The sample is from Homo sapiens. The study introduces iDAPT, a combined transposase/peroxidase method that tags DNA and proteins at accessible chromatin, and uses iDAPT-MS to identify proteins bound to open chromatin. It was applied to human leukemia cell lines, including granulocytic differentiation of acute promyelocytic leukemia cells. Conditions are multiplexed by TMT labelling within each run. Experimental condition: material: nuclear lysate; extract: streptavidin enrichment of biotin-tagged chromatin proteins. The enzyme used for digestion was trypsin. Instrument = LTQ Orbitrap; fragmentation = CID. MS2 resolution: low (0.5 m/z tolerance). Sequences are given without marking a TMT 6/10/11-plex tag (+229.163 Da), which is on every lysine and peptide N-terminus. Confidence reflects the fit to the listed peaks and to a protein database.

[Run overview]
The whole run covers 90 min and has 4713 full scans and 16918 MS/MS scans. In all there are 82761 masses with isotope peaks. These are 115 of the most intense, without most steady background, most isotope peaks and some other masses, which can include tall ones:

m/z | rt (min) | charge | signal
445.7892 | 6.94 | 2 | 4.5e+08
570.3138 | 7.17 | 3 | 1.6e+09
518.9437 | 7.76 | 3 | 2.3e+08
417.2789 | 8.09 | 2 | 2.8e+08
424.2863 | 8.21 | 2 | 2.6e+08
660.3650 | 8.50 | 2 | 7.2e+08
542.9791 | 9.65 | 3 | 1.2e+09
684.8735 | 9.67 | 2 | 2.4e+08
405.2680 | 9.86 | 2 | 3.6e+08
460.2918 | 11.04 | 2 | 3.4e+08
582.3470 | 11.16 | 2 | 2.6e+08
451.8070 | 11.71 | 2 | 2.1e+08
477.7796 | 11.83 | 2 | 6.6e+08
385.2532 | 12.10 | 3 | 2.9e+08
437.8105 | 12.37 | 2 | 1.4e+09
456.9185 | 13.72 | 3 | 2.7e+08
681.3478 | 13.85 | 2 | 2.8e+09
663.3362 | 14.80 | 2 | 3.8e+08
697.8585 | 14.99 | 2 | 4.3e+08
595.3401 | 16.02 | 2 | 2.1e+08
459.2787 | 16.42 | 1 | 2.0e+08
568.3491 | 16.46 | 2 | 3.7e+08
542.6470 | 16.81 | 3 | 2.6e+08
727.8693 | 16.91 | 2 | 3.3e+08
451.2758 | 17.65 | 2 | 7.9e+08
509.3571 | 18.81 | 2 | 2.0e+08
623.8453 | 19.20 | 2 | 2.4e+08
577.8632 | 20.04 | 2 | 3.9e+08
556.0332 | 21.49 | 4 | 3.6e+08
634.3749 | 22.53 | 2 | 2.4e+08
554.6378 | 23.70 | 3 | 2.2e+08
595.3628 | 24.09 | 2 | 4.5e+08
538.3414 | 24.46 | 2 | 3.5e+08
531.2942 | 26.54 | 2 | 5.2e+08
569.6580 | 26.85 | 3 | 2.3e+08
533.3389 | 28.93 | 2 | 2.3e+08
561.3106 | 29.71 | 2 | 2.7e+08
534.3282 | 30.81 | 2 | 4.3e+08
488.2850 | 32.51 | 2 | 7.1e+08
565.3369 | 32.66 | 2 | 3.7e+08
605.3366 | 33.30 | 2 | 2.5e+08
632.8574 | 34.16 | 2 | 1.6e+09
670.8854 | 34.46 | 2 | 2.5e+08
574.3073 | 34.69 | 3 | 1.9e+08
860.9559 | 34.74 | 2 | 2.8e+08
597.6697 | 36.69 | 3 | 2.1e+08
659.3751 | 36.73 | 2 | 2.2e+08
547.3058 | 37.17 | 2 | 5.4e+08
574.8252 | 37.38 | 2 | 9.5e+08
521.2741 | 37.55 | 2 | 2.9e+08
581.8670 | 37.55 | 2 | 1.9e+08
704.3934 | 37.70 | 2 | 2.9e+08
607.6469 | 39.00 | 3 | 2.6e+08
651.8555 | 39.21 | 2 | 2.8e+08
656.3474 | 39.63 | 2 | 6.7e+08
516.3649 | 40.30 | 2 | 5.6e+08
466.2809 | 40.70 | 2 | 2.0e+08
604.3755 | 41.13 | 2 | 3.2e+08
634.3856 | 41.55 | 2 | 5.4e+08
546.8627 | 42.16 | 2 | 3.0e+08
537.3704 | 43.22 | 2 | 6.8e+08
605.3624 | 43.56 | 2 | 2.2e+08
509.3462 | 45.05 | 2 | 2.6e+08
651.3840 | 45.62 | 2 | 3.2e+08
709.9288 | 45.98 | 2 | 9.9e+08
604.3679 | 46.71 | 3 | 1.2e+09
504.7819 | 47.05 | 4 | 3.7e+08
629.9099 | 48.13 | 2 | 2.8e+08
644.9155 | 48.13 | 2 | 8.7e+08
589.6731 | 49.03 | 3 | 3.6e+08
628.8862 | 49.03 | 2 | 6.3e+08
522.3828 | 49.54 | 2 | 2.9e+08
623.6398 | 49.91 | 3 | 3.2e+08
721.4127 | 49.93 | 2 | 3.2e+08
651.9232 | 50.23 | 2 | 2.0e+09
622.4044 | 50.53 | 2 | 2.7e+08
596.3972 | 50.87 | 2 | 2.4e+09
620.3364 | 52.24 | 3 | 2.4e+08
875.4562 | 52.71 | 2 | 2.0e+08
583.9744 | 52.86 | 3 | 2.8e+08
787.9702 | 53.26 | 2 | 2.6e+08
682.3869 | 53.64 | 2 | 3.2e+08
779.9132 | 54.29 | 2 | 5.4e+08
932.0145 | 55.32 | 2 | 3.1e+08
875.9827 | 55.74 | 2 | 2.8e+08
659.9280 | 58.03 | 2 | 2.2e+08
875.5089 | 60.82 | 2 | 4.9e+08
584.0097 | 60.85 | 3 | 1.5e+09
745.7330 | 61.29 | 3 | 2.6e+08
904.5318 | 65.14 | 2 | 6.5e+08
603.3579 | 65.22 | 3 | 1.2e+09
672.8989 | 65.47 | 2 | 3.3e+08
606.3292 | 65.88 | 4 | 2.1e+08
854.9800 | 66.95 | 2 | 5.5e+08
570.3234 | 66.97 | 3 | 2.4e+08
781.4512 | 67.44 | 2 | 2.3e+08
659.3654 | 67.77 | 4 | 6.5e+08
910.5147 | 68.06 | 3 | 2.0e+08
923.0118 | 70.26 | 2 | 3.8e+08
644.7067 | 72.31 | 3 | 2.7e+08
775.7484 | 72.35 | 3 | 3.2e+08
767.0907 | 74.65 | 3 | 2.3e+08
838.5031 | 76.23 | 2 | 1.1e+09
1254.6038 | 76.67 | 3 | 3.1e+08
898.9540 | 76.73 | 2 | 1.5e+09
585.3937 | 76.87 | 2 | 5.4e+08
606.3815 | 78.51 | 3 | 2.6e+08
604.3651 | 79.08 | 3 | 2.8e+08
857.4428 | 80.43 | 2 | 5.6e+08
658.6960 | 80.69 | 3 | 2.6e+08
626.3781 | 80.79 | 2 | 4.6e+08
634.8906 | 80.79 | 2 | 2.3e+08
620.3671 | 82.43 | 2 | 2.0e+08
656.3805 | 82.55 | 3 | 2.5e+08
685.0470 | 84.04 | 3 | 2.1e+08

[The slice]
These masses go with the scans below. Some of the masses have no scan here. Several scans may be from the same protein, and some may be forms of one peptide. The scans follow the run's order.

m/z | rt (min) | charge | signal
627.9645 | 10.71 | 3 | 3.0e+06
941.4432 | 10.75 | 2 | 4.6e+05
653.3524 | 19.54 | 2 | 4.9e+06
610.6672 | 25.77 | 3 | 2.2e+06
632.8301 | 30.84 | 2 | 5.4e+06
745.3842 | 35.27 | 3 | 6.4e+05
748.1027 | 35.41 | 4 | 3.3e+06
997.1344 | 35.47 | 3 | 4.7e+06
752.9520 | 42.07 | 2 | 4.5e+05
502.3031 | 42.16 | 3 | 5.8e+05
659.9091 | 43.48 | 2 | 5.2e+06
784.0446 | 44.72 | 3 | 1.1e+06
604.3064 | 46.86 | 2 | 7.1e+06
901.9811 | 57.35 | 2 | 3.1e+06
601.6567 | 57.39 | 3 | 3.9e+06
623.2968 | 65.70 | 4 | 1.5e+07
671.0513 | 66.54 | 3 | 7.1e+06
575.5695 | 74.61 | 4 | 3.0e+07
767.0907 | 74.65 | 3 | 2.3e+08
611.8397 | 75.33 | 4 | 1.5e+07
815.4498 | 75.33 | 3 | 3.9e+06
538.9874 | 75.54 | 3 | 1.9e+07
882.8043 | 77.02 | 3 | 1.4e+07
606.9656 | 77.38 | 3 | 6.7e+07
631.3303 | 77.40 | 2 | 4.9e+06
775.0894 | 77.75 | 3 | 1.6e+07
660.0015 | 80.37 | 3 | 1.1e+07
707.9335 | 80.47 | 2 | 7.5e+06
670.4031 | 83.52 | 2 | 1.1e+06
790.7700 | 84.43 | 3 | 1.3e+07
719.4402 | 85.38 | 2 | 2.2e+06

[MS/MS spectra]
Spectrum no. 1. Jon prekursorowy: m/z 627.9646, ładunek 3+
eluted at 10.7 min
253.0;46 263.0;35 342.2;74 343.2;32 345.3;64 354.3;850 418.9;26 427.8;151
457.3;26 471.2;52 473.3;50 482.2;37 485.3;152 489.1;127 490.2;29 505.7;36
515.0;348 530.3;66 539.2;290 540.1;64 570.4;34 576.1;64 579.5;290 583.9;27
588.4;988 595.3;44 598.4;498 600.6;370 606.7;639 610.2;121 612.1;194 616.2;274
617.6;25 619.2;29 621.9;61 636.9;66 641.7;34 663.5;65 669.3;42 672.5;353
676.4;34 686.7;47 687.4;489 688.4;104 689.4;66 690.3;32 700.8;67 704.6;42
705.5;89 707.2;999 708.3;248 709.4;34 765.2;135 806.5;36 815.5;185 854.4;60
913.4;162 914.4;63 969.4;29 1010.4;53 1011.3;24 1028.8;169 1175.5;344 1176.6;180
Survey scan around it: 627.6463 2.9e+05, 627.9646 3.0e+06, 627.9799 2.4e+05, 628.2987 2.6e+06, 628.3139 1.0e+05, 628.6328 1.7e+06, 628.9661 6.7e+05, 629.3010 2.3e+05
Candidates, best first:
* LQESPEDM(ox)PAGQTPH - near certain
Protein: DNA replication licensing factor MCM4 (MCM4, P33991)
Peak identities: y2 (253.0), y7^2 (354.3), y8^2 (427.8), b2 (471.2), y4 (482.2), y9^2 (485.3), b7-H2O^2 (505.7), b7^2 (515.0), y5 (539.2), y5 iso1 (540.1), b8-H2O^2 (579.5), b8^2 (588.4), y11^2 (598.4), y6 (610.2), b9^2 (636.9), y12^2 (641.7), b4-H2O (669.3), b10^2 (672.5), b4 (687.4), b4 iso1 (688.4), b11^2 (700.8), y7 (707.2), y7 iso1 (708.3), b12^2 (765.2), b13^2 (815.5), y8 (854.4), b6 (913.4), b6 iso1 (914.4), y9 (969.4), b8 (1175.5), b8 iso1 (1176.6)

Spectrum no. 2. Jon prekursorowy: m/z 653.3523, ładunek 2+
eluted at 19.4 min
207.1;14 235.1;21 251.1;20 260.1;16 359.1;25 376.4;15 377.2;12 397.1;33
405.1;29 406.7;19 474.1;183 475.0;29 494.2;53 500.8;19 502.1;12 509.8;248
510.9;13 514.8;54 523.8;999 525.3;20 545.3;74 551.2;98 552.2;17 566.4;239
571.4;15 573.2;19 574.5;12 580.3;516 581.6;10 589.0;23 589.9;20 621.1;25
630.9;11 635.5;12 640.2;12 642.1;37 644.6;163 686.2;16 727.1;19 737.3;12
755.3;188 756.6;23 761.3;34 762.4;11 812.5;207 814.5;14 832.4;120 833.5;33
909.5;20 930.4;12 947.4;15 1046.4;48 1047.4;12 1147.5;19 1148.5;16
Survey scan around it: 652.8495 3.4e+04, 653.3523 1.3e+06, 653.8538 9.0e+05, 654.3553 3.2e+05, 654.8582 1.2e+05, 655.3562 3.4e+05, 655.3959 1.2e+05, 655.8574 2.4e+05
Candidates, best first:
* EDAPIGPHLQ - near certain
Protein: Eukaryotic translation initiation factor 3 subunit A (EIF3A, Q14152)
Peak identities: b1 (359.1), y3 (397.1), b2 (474.1), b2 iso1 (475.0), y4 (494.2), b8^2 (523.8), b3 (545.3), y5 (551.2), y5 iso1 (552.2), b9^2 (580.3), b4 (642.1), b5 (755.3), y7 (761.3), y7 iso1 (762.4), b6 (812.5), y8 (832.4), y8 iso1 (833.5), b7 (909.5), b8 (1046.4), b8 iso1 (1047.4)

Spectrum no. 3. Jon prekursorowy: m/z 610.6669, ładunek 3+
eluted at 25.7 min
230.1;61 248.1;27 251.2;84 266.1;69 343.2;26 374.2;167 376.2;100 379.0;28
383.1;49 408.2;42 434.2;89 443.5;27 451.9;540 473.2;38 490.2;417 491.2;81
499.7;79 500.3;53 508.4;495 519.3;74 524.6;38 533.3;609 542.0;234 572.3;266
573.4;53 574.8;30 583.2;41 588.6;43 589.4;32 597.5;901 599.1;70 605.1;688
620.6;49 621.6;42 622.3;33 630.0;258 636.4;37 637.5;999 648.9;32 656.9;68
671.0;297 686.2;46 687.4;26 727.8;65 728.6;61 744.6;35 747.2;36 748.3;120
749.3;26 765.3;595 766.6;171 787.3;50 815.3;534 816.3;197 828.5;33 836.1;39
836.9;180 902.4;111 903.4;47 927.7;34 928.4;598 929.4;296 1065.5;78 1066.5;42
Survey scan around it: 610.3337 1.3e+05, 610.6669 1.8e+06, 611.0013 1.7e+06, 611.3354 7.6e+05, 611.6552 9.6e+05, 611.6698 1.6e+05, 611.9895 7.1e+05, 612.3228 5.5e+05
Candidates, best first:
* INDNEIHQFNK - near certain
Protein: Breast cancer type 2 susceptibility protein (BRCA2, P51587)
Peak identities: b1 (343.2), y1 (376.2), y4^2 (383.1), b5^2 (408.2), y5^2 (451.9), y2-NH3 (473.2), y2 (490.2), y2 iso1 (491.2), y6^2 (508.4), b7^2 (533.3), b3 (572.3), b3 iso1 (573.4), b8^2 (597.5), y8^2 (630.0), b9^2 (671.0), b10^2 (727.8), y10^2 (744.6), y4-NH3 (748.3), y4-NH3 iso1 (749.3), y4 (765.3), b5 (815.3), b5 iso1 (816.3), y5 (902.4), y5 iso1 (903.4), b6 (928.4), b6 iso1 (929.4), b7 (1065.5), b7 iso1 (1066.5)

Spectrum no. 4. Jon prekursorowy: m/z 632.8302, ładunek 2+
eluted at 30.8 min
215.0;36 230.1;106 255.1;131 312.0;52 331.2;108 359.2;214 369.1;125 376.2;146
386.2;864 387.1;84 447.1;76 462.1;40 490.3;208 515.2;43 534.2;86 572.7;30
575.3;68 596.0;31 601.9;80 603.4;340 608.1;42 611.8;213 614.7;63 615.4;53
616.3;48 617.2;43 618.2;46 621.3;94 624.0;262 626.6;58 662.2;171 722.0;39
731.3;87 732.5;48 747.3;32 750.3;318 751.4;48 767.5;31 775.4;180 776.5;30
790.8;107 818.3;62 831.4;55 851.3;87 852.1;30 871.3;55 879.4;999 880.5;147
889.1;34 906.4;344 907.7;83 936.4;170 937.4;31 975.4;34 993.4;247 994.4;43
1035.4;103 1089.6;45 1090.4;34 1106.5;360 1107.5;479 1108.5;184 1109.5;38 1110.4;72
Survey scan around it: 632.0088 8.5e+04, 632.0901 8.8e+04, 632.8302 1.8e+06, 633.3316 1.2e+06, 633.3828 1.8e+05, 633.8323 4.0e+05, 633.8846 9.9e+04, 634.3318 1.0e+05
Candidates, best first:
* EMLFEGGPR - near certain
Protein: Nuclear pore membrane glycoprotein 210 (NUP210, Q8TEM1)
Peak identities: y2-NH3 (255.1), y3-NH3 (312.0), a1 (331.2), b1 (359.2), y4-NH3 (369.1), y4 (386.2), y4 iso1 (387.1), a2 (462.1), b2 (490.3), y5 (515.2), a3 (575.3), b3 (603.4), precursor-H2O^2 (624.0), y6 (662.2), b4 (750.3), b4 iso1 (751.4), y7 (775.4), y7 iso1 (776.5), b5 (879.4), b5 iso1 (880.5), y8 (906.4), b6 (936.4), b6 iso1 (937.4), b7-H2O (975.4), b7 (993.4), b7 iso1 (994.4)

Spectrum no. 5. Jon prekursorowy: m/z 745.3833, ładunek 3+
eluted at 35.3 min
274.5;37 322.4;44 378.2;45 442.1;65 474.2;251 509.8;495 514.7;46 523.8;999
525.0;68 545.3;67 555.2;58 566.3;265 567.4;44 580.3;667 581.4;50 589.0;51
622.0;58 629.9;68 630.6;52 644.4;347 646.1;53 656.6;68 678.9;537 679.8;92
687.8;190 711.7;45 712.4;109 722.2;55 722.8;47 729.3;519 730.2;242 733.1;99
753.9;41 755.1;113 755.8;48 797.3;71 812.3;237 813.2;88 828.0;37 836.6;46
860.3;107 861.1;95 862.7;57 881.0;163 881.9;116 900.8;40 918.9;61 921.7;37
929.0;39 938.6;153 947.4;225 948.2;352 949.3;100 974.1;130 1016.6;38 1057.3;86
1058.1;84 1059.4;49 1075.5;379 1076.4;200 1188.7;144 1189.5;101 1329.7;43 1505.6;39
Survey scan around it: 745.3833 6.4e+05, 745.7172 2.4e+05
Compared with scan 2, this peptide measures about 928.44 Da heavier. The peaks in common include scan 2's b2, b6, b8^2 and b9^2.
Candidates, best first:
* EDAPIGPHLQSMPSEQIR - near certain
Protein: Eukaryotic translation initiation factor 3 subunit A (EIF3A, Q14152)
Peak identities: b2 (474.2), b8^2 (523.8), b9^2 (580.3), b10^2 (644.4), b11-H2O^2 (678.9), b11^2 (687.8), y12^2 (711.7), y6 (729.3), y6 iso1 (730.2), b6 (812.3), b6 iso1 (813.2), y7 (860.3), y16^2 (881.0), y17^2 (938.6), y8 (947.4), b16^2 (974.1), y9 (1075.5), y9 iso1 (1076.4), y10 (1188.7), b12 (1505.6)

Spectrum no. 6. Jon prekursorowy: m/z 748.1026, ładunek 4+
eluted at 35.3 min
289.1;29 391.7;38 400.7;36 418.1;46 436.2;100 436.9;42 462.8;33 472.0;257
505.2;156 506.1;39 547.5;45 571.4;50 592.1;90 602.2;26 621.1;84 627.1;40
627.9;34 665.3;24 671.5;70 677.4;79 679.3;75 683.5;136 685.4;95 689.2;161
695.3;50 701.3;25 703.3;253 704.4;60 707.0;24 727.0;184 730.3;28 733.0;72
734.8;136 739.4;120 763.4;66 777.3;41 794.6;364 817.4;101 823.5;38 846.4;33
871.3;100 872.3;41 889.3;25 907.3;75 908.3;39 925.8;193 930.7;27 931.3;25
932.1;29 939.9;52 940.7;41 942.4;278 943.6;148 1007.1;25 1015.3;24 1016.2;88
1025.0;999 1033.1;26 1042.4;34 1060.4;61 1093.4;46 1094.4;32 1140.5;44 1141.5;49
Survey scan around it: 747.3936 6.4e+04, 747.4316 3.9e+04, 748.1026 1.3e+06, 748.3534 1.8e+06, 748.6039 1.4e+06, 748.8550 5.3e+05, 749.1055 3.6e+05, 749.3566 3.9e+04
Candidates, best first:
* NEETPAAPTPAGATGGSSAWLDSSSENR - near certain
Protein: Mitochondrial antiviral-signaling protein (MAVS, Q7Z434)
Peak identities: y2 (289.1), y3 (418.1), b6^2 (436.2), b7^2 (472.0), y4 (505.2), y4 iso1 (506.1), y5 (592.1), b3 (602.2), y6 (679.3), b12^2 (683.5), b4 (703.3), b4 iso1 (704.4), y14^2 (727.0), y7 (794.6), b16-H2O^2 (817.4), b6 (871.3), b6 iso1 (872.3), y8-H2O (889.3), y8 (907.3), y8 iso1 (908.3), y19^2 (925.8), b7 (942.4), y9 (1093.4), y9 iso1 (1094.4), b9 (1140.5)

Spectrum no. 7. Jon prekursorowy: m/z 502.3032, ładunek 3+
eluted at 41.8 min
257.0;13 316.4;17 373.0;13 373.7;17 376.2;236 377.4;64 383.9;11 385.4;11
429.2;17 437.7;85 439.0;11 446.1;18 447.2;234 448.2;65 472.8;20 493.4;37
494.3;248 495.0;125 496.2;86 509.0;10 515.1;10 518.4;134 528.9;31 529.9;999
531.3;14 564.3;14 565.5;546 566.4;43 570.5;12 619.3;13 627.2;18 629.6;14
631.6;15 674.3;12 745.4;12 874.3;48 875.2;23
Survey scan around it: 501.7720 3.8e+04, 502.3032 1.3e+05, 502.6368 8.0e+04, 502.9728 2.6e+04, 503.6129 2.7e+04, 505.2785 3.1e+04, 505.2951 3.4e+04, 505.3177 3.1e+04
Candidates, best first:
* SSLEVELAAK - near certain
Protein: Homeobox protein cut-like 1 (CUX1, P39880)
Peak identities: y1 (376.2), y1 iso1 (377.4), b6^2 (437.7), y2 (447.2), y2 iso1 (448.2), b7^2 (494.3), y7^2 (495.0), precursor-H2O^3 (496.2), y3 (518.4), b8^2 (529.9), b9^2 (565.5), b6 (874.3), b6 iso1 (875.2)

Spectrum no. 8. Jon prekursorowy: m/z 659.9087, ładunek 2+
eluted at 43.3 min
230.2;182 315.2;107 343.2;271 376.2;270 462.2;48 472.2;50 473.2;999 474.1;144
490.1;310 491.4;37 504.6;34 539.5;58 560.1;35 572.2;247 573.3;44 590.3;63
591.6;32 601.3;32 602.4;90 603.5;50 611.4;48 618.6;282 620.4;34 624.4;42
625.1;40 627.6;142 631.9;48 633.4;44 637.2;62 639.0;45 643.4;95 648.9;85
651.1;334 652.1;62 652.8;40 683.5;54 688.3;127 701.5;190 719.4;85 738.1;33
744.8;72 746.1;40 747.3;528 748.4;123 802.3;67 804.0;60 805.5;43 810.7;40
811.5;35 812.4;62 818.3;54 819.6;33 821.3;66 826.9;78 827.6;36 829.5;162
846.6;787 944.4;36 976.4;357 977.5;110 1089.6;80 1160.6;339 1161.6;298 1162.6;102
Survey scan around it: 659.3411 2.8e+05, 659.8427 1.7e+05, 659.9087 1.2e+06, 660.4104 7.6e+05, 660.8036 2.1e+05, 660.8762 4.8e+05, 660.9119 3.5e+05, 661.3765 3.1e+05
Candidates, best first:
* LFQEVPK - near certain
Protein: Homeobox protein cut-like 1 (CUX1, P39880) (or a close relative)
Peak identities: a1 (315.2), b1 (343.2), y1 (376.2), a2 (462.2), b2-H2O (472.2), y2 (473.2), y2 iso1 (474.1), b2 (490.1), y3 (572.2), y3 iso1 (573.3), a3 (590.3), b3-NH3 (601.3), b3 (618.6), precursor-H2O^2 (651.1), y4 (701.5), a4 (719.4), b4 (747.3), b4 iso1 (748.4), y5-NH3 (812.4), y5 (829.5), b5 (846.6), y6 (976.4), y6 iso1 (977.5)

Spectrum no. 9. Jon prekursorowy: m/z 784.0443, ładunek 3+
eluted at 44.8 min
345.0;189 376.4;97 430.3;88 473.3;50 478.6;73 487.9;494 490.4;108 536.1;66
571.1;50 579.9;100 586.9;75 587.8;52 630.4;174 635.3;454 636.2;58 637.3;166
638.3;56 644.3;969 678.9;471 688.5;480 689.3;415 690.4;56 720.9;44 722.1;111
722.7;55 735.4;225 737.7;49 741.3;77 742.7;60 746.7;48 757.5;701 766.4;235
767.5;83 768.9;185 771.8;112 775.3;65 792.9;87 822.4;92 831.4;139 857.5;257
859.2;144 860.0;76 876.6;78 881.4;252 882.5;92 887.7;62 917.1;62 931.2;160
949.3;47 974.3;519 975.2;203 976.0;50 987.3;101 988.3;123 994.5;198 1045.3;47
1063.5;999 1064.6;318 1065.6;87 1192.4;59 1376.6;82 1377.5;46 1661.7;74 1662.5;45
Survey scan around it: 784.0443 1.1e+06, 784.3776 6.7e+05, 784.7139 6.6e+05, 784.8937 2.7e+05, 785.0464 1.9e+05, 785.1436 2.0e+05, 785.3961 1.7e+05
Candidates, best first:
* DTFEHDPSES(-h2o)IDEFNK - likely
* DTFEHDPSE(-h2o)SIDEFNK - long shot
* DTFEHDPS(-h2o)ESIDEFNK - long shot
Same sequence; the site is what is uncertain.
Protein: Bcl-2-associated transcription factor 1 (BCLAF1, Q9NYF8)
Peak identities for the first candidate: b1 (345.0), y1 (376.4), b5^2 (430.3), y2-NH3 (473.3), b6^2 (487.9), y2 (490.4), b7^2 (536.1), b8^2 (579.9), b9-H2O^2 (635.3), y3 (637.3), y3 iso1 (638.3), b9^2 (644.3), b10^2 (678.9), y10^2 (688.5), b4 (722.1), b11^2 (735.4), y4 (766.4), y4 iso1 (767.5), b12^2 (792.9), a5 (831.4), b13^2 (857.5), b5 (859.2), y5 (881.4), y5 iso1 (882.5), b14^2 (931.2), b6 (974.3), b6 iso1 (975.2), b15^2 (988.3), y6 (994.5), y7 (1063.5), y7 iso1 (1064.6), y8 (1192.4), y10 (1376.6), y10 iso1 (1377.5)

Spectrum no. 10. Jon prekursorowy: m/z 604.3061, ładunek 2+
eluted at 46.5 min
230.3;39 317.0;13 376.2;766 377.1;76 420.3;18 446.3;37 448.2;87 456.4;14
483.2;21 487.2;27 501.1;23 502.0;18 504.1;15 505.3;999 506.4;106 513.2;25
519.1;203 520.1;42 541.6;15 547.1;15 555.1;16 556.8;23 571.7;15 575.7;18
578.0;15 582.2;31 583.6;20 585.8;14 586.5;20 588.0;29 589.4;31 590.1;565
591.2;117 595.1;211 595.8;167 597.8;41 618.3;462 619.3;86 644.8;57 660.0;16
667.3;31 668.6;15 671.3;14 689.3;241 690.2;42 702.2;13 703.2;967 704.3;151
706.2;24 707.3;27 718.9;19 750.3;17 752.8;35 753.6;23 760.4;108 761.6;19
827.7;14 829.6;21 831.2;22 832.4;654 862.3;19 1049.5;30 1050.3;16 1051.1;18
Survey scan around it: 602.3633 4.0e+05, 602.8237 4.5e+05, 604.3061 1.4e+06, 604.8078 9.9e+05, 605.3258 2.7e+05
Candidates, best first: unassigned

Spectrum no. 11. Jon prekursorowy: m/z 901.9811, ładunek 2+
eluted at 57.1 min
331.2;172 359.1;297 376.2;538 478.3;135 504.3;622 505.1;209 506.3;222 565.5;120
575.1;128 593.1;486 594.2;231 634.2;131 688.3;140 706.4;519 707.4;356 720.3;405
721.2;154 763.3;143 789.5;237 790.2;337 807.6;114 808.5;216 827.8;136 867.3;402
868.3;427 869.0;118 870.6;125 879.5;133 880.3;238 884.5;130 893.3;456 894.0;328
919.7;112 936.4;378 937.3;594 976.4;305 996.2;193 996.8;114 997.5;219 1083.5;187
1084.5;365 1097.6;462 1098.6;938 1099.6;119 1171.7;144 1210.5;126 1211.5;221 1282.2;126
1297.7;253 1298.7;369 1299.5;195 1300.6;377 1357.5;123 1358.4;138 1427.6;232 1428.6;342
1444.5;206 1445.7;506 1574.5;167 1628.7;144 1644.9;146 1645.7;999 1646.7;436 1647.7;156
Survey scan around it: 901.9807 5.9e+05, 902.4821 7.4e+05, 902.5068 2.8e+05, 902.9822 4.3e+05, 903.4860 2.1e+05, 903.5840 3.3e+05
Candidates, best first:
* EFSITEFSEGAK - near certain
Protein: m-AAA protease-interacting protein 1, mitochondrial (MAIP1, Q8WWC4)
Peak identities: a1 (331.2), b1 (359.1), y1 (376.2), a2 (478.3), y3 (504.3), b2 (506.3), b3-H2O (575.1), b3 (593.1), b3 iso1 (594.2), b4-H2O (688.3), b4 (706.4), y5 (720.3), y5 iso1 (721.2), b5-H2O (789.5), b5 (807.6), y6 (867.3), precursor-H2O^2 (893.3), b6 (936.4), b7 (1083.5), y8 (1097.6), y9 (1210.5), y10 (1297.7), b11 (1427.6), y11 (1444.5)

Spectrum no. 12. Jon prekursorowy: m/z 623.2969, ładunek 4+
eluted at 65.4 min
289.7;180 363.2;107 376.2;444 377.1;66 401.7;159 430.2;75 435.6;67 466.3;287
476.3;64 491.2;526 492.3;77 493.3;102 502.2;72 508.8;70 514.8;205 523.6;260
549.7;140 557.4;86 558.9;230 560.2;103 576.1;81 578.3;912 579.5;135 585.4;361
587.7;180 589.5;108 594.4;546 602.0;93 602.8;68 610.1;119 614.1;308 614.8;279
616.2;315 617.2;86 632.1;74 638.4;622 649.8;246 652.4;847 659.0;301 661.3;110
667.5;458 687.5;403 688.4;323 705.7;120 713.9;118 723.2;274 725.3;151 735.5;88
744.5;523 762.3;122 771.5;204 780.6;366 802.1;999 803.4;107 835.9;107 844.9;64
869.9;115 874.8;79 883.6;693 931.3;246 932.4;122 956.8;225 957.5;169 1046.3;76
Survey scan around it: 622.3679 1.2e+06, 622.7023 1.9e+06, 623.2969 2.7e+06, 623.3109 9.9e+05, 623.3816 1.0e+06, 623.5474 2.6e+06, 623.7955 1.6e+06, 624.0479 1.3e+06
Candidates, best first:
* AEGEWEDQEALDYFSDK - near certain
Protein: Bcl-2-associated transcription factor 1 (BCLAF1, Q9NYF8)
Peak identities: y3^2 (289.7), y4^2 (363.2), y1 (376.2), y1 iso1 (377.1), b2 (430.2), y2 (491.2), y2 iso1 (492.3), y6^2 (502.2), y7^2 (558.9), y3-H2O (560.2), y3 (578.3), b8^2 (587.7), y8^2 (594.4), b4 (616.2), b4 iso1 (617.2), b9^2 (652.4), y9^2 (659.0), b10^2 (687.5), y10-H2O^2 (713.9), y4 (725.3), b11-H2O^2 (735.5), b11^2 (744.5), y11-H2O^2 (771.5), y11^2 (780.6), y12-H2O^2 (835.9), y12^2 (844.9), b13^2 (883.6), b6 (931.3), b6 iso1 (932.4), b14^2 (956.8), b7 (1046.3)

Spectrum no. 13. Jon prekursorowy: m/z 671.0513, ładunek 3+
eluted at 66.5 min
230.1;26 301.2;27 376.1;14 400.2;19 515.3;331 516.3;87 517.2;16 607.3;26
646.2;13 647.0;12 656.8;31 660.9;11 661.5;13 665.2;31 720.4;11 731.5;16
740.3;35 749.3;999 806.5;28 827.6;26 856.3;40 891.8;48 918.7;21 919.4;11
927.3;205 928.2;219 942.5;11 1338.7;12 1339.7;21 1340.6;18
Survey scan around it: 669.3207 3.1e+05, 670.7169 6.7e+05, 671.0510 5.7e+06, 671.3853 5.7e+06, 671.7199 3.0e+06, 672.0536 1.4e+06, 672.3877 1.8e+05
Candidates, best first: none found

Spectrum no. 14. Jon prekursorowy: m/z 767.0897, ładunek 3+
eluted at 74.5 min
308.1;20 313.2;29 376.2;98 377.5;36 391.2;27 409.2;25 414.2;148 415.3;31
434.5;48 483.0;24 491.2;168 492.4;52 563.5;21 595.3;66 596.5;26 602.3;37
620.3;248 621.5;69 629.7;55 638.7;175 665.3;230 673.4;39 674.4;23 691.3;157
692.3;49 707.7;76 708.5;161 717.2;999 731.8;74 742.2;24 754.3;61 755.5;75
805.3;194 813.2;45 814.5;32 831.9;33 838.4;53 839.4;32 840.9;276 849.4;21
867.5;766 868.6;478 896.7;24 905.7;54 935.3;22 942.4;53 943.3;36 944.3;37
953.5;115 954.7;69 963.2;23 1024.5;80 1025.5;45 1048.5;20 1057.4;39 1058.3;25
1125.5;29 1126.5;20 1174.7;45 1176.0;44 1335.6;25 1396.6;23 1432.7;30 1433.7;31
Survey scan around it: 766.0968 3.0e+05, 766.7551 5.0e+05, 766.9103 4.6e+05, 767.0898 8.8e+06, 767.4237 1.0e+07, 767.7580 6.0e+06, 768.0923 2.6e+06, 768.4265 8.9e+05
Candidates, best first:
* AIPENLPPLTADFAEDK - near certain
Protein: Albumin (ALB, P02769, Bos taurus), a common contaminant
Peak identities: y1 (376.2), b2 (414.2), b2 iso1 (415.3), y2 (491.2), y2 iso1 (492.4), y8^2 (563.5), y3-H2O (602.3), y3 (620.3), y3 iso1 (621.5), b10^2 (638.7), b11-H2O^2 or b11-NH3^2 (665.3), y4-H2O (673.4), y4 (691.3), y4 iso1 (692.3), y11^2 (717.2), b5 (754.3), b13^2 (805.3), y5 (838.4), y5 iso1 (839.4), b14^2 (840.9), b6-H2O (849.4), b6 (867.5), b6 iso1 (868.6), y6 (953.5), y7 (1024.5), y7 iso1 (1025.5), y8 (1125.5), y8 iso1 (1126.5), b9 (1174.7), y10 (1335.6), y11 (1432.7)

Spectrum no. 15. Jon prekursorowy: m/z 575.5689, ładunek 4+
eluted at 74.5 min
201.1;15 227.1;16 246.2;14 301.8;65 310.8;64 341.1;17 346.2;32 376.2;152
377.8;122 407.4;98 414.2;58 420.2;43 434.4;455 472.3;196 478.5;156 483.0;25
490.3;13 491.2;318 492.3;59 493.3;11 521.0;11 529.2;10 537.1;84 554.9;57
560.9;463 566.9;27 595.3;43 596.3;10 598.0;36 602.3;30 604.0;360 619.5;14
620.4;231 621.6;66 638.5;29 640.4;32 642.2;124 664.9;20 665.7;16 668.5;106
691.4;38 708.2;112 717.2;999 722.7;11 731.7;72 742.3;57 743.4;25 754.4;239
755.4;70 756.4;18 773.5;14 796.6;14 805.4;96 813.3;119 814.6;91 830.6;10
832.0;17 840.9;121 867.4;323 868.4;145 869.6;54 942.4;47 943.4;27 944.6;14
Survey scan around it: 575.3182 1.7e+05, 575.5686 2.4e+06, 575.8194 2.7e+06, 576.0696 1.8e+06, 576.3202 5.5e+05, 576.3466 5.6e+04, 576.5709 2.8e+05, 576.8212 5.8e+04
The same neutral mass as scan 14, in a different charge state and at about the same time. Shared peaks include scan 14's b10^2, b13^2, b14^2, y1, y2, y3, y4 and y11^2.
Candidates, best first:
* AIPENLPPLTADFAEDK - near certain
Protein: Albumin (ALB, P02769, Bos taurus), a common contaminant
Peak identities: y3^2 (310.8), y4^2 (346.2), y1 (376.2), b5^2 (377.8), b2 (414.2), b6^2 (434.4), y2 (491.2), y2 iso1 (492.3), y3-H2O (602.3), y3 (620.4), y3 iso1 (621.6), b10^2 (638.5), b4 (640.4), y10^2 (668.5), y4 (691.4), y11^2 (717.2), b5 (754.4), b5 iso1 (755.4), b13^2 (805.4), b14^2 (840.9), b6 (867.4), b6 iso1 (868.4)

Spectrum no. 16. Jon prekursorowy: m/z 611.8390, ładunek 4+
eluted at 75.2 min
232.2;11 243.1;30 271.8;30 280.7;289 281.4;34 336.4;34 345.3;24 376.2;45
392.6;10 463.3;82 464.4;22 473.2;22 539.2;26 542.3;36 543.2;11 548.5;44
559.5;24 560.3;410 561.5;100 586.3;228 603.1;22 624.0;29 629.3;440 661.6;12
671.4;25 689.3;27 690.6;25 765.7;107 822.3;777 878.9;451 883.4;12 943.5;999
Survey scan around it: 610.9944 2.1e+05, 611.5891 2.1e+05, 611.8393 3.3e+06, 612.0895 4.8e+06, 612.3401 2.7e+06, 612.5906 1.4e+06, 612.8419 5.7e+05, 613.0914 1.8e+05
Candidates, best first:
* EMLFEGGPRPWILEPSK - near certain
Protein: Nuclear pore membrane glycoprotein 210 (NUP210, Q8TEM1)
Peak identities: y3^2 (280.7), y4^2 (345.3), y1 (376.2), y2 (463.3), y2 iso1 (464.4), y3-H2O (542.3), y3-H2O iso1 (543.2), y3 (560.3), y3 iso1 (561.5), b3 (603.1), b9^2 (624.0), y4-H2O (671.4), y4 (689.3), b11^2 (765.7), b12^2 (822.3), b13^2 (878.9), b14^2 (943.5)

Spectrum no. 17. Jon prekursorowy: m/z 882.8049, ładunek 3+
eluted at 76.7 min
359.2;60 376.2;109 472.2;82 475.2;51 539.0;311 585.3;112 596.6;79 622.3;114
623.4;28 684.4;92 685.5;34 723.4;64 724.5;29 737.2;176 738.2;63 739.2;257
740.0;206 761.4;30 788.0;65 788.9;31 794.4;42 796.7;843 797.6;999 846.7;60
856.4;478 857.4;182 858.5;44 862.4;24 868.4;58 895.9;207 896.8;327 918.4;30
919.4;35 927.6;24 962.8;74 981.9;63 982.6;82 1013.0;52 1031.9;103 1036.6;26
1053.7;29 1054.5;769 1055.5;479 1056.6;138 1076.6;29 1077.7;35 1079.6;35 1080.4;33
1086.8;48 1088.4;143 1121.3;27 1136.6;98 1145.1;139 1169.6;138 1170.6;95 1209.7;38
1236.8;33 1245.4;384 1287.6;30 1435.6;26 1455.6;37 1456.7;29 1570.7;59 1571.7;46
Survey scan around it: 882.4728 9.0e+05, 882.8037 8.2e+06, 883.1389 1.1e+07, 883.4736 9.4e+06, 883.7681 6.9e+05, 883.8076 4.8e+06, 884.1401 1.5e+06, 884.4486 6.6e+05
Candidates, best first: unidentified

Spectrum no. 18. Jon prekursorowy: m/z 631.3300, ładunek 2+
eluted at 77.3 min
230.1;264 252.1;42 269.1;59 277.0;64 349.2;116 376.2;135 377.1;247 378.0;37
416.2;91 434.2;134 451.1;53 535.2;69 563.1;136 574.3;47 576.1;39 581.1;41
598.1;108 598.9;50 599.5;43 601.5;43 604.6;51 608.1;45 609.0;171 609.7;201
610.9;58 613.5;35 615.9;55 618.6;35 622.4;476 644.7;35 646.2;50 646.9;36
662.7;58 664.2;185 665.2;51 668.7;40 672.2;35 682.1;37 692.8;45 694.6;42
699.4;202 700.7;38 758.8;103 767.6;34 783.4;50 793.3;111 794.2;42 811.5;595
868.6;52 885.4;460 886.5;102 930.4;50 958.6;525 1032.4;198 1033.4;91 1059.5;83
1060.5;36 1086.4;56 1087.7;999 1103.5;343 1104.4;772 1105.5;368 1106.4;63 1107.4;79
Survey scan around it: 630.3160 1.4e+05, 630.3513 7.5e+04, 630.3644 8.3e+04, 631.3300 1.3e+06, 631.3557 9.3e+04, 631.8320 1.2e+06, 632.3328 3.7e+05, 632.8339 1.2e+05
Candidates, best first:
* FWTFFER - near certain
Protein: Probable ATP-dependent RNA helicase DHX34 (DHX34, Q14147)
Peak identities: a1 (349.2), b1 (377.1), b1 iso1 (378.0), y3-NH3 or y6-H2O^2 (434.2), y3 (451.1), a2 (535.2), b2 (563.1), y4 (598.1), precursor-H2O^2 (622.4), b3-H2O (646.2), b3 (664.2), b3 iso1 (665.2), y5 (699.4), b4-H2O (793.3), b4-H2O iso1 (794.2), b4 (811.5), y6 (885.4), y6 iso1 (886.5), a5 (930.4), b5 (958.6), a6 (1059.5), b6 (1087.7)

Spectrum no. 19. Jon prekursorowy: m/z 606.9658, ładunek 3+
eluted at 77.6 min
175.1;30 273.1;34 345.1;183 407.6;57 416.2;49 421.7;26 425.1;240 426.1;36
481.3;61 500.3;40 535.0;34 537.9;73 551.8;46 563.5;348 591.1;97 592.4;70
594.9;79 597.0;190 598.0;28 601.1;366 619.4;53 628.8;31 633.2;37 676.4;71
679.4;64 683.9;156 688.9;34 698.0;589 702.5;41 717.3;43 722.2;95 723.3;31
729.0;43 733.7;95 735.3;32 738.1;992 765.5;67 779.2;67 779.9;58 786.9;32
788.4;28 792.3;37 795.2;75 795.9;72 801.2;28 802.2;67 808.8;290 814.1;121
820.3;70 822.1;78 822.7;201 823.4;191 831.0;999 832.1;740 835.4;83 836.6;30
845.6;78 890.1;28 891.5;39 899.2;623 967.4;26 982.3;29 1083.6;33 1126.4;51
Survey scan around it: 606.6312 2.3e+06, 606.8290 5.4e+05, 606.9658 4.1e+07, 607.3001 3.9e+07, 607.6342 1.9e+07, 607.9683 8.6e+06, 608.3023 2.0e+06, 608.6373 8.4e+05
Candidates, best first: none found

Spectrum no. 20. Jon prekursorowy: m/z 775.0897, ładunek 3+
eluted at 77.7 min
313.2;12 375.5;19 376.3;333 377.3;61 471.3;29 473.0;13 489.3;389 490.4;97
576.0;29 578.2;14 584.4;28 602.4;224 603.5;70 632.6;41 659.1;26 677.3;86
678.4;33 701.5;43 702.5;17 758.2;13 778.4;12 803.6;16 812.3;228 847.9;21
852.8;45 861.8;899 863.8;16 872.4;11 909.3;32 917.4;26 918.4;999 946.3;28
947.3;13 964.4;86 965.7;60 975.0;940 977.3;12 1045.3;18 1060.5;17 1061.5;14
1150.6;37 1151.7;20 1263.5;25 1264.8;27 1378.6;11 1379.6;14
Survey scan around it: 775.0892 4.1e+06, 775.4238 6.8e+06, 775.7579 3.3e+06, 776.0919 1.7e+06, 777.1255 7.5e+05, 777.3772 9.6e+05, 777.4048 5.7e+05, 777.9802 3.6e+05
Candidates, best first:
* YNAVTGEWLDDEVLIK - near certain
Protein: Eukaryotic elongation factor 2 kinase (EEF2K, O00418)
Peak identities: y1 (376.3), y1 iso1 (377.3), y2-H2O (471.3), y2 (489.3), y2 iso1 (490.4), b8^2 (576.0), y3-H2O (584.4), y3 (602.4), y3 iso1 (603.5), b9^2 (632.6), b4 (677.3), b4 iso1 (678.4), y4 (701.5), y4 iso1 (702.5), b5 (778.4), b12^2 (812.3), b13^2 (861.8), b14^2 (918.4), b7 (964.4), b15^2 (975.0), y7 (1060.5), y7 iso1 (1061.5), b8 (1150.6), b8 iso1 (1151.7), b9 (1263.5), b10 (1378.6)

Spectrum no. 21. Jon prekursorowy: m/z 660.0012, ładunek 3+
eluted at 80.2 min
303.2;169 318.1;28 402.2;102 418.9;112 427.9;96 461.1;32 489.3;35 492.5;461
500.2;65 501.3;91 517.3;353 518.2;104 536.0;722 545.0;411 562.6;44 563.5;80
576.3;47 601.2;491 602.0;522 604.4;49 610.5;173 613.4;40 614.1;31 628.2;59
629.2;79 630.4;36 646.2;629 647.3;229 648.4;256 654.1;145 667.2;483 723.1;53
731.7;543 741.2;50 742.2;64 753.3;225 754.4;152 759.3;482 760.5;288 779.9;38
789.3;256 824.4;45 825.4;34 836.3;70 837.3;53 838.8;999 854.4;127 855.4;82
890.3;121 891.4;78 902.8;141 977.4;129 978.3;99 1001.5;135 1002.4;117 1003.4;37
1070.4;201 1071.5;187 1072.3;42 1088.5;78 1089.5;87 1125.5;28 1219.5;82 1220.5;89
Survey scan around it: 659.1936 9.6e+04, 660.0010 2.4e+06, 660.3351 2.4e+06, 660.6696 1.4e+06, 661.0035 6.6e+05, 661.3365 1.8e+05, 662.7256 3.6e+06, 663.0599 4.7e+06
Candidates, best first:
* GFGYVTFSMLEDVQR - near certain
Protein: RNA-binding protein 28 (RBM28, Q9NW13)
Peak identities: y2 (303.2), y3 (402.2), b6^2 (427.9), y8^2 (489.3), b7-H2O^2 (492.5), y4-NH3 (500.2), b7^2 (501.3), y4 (517.3), y4 iso1 (518.2), b8-H2O^2 (536.0), b8^2 (545.0), y9^2 (562.6), b9-H2O^2 (601.2), y10-H2O^2 (604.4), b9^2 (610.5), y10^2 (613.4), y5-H2O (628.2), y5-NH3 (629.2), y5 (646.2), y5 iso1 (647.3), b10^2 (667.2), b11^2 (731.7), b5 (753.3), y6 (759.3), y6 iso1 (760.5), b12-H2O^2 (779.9), b12^2 (789.3), b13^2 (838.8), b6 (854.4), b6 iso1 (855.4), y7 (890.3), y7 iso1 (891.4), b14^2 (902.8), y8 (977.4), y8 iso1 (978.3), b7 (1001.5), b8-H2O (1070.4), b8 (1088.5), b9 (1219.5)

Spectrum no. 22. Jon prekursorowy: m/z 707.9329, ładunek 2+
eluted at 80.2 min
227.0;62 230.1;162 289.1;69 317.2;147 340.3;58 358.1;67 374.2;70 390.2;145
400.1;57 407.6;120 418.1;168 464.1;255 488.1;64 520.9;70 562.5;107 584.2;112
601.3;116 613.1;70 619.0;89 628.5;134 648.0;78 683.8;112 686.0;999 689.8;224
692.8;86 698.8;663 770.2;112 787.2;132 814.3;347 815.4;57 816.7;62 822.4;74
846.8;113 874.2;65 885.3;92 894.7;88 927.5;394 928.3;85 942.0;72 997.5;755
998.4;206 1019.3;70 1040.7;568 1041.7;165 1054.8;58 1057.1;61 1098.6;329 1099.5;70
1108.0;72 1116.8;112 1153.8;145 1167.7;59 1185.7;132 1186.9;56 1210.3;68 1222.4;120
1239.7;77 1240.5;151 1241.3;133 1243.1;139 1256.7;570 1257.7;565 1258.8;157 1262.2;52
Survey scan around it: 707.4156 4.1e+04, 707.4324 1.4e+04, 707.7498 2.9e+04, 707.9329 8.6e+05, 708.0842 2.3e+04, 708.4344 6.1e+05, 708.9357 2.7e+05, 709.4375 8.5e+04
Candidates, best first:
* STPLWLLLSR - near certain
Protein: Pre-mRNA-processing factor 6 (PRPF6, O94906)
Peak identities: a1 (289.1), b1 (317.2), y3-NH3 (358.1), a2 (390.2), b2-H2O (400.1), b2 (418.1), y4 (488.1), y5-NH3 (584.2), y5 (601.3), b4 (628.5), precursor-H2O^2 (698.8), y6 (787.2), b5 (814.3), b5 iso1 (815.4), b6 (927.5), b6 iso1 (928.3), y8 (997.5), y8 iso1 (998.4), b7 (1040.7), b7 iso1 (1041.7), y9 (1098.6), y9 iso1 (1099.5), b8 (1153.8), b9 (1240.5)

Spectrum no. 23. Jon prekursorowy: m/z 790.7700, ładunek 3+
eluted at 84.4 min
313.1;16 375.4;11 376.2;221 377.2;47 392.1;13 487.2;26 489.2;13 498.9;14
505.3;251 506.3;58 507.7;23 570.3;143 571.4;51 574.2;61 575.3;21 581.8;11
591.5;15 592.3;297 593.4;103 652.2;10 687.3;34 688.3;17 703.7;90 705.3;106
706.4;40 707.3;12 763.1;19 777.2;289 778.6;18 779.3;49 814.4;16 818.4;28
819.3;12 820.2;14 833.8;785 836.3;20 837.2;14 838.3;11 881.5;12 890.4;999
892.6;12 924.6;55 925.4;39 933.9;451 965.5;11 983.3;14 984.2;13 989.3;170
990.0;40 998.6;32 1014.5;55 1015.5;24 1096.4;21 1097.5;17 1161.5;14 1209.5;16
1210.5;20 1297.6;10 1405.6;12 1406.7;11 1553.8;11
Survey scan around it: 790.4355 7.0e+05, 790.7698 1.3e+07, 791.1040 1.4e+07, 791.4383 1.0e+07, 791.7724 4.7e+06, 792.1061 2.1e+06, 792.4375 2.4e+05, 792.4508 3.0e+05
Candidates, best first:
* GPSVPFSIFDEFLLSEK - near certain
Protein: Mitotic checkpoint serine/threonine-protein kinase BUB1 beta (BUB1B, O60566)
Peak identities: y1 (376.2), y1 iso1 (377.2), y2-H2O (487.2), y2 (505.3), y2 iso1 (506.3), b8^2 (507.7), b4 (570.3), b4 iso1 (571.4), y3-H2O (574.2), y3 (592.3), y3 iso1 (593.4), y4-H2O (687.3), y4-H2O iso1 (688.3), b11^2 (703.7), y4 (705.3), y4 iso1 (706.4), b12^2 (777.2), y11^2 (779.3), y5 (818.4), y5 iso1 (819.3), b13^2 (833.8), b14^2 (890.4), b15-H2O^2 (924.6), b15^2 (933.9), b16-H2O^2 or b16-NH3^2 (989.3), b8 (1014.5), b8 iso1 (1015.5), b11 (1405.6), b11 iso1 (1406.7)

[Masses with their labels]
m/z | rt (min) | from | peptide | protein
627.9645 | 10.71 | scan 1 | LQESPEDM(ox)PAGQTPH | MCM4
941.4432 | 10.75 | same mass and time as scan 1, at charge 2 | LQESPEDM(ox)PAGQTPH | MCM4
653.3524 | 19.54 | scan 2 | EDAPIGPHLQ | EIF3A
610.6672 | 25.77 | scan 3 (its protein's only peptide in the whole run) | INDNEIHQFNK | BRCA2 (rests on one peptide)
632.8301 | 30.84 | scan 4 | EMLFEGGPR | NUP210
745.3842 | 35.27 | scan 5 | EDAPIGPHLQSMPSEQIR | EIF3A
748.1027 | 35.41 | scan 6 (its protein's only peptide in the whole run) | NEETPAAPTPAGATGGSSAWLDSSSENR | MAVS (rests on one peptide)
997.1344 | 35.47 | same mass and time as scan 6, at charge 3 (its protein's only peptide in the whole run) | NEETPAAPTPAGATGGSSAWLDSSSENR | MAVS (rests on one peptide)
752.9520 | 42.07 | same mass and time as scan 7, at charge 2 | SSLEVELAAK | CUX1
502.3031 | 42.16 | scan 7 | SSLEVELAAK | CUX1
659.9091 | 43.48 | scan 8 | LFQEVPK | CUX1 (or a close relative)
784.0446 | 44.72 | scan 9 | DTFEHDPSES(-h2o)IDEFNK (site uncertain) | BCLAF1
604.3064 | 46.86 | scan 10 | unknown | -
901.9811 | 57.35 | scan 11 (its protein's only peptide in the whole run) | EFSITEFSEGAK | MAIP1 (rests on one peptide)
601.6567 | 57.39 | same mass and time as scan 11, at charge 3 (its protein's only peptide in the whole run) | EFSITEFSEGAK | MAIP1 (rests on one peptide)
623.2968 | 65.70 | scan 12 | AEGEWEDQEALDYFSDK | BCLAF1
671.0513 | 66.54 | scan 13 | unknown | -
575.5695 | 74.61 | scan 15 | AIPENLPPLTADFAEDK | ALB of Bos taurus, a contaminant
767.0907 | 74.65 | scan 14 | AIPENLPPLTADFAEDK | ALB of Bos taurus, a contaminant
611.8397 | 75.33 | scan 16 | EMLFEGGPRPWILEPSK | NUP210
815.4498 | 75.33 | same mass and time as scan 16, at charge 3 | EMLFEGGPRPWILEPSK | NUP210
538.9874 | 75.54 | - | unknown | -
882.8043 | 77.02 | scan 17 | unknown | -
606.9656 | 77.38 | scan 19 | unknown | -
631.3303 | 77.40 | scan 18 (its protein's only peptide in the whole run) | FWTFFER | DHX34 (rests on one peptide)
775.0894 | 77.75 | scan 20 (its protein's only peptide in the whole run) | YNAVTGEWLDDEVLIK | EEF2K (rests on one peptide)
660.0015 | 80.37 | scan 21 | GFGYVTFSMLEDVQR | RBM28
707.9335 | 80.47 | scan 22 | STPLWLLLSR | PRPF6
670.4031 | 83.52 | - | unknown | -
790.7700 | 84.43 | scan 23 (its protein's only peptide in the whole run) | GPSVPFSIFDEFLLSEK | BUB1B (rests on one peptide)
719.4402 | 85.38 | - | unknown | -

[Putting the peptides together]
- Scans 2 and 5: 2 peptides of Eukaryotic translation initiation factor 3 subunit A (EIF3A, Q14152). These scans cover residues 503-520 of its 1382 residues.
- Scans 4 and 16: 2 peptides of Nuclear pore membrane glycoprotein 210 (NUP210, Q8TEM1). These scans cover residues 661-677 of its 1887 residues.
- Scans 7 and 8: 2 peptides of Homeobox protein cut-like 1 (CUX1, P39880). These scans cover residues 286-295 and 641-647 of its 1505 residues. 1 of the peptides could also come from a close relative.
- Scans 9 and 12: 2 peptides of Bcl-2-associated transcription factor 1 (BCLAF1, Q9NYF8). These scans cover residues 189-204 and 371-387 of its 920 residues.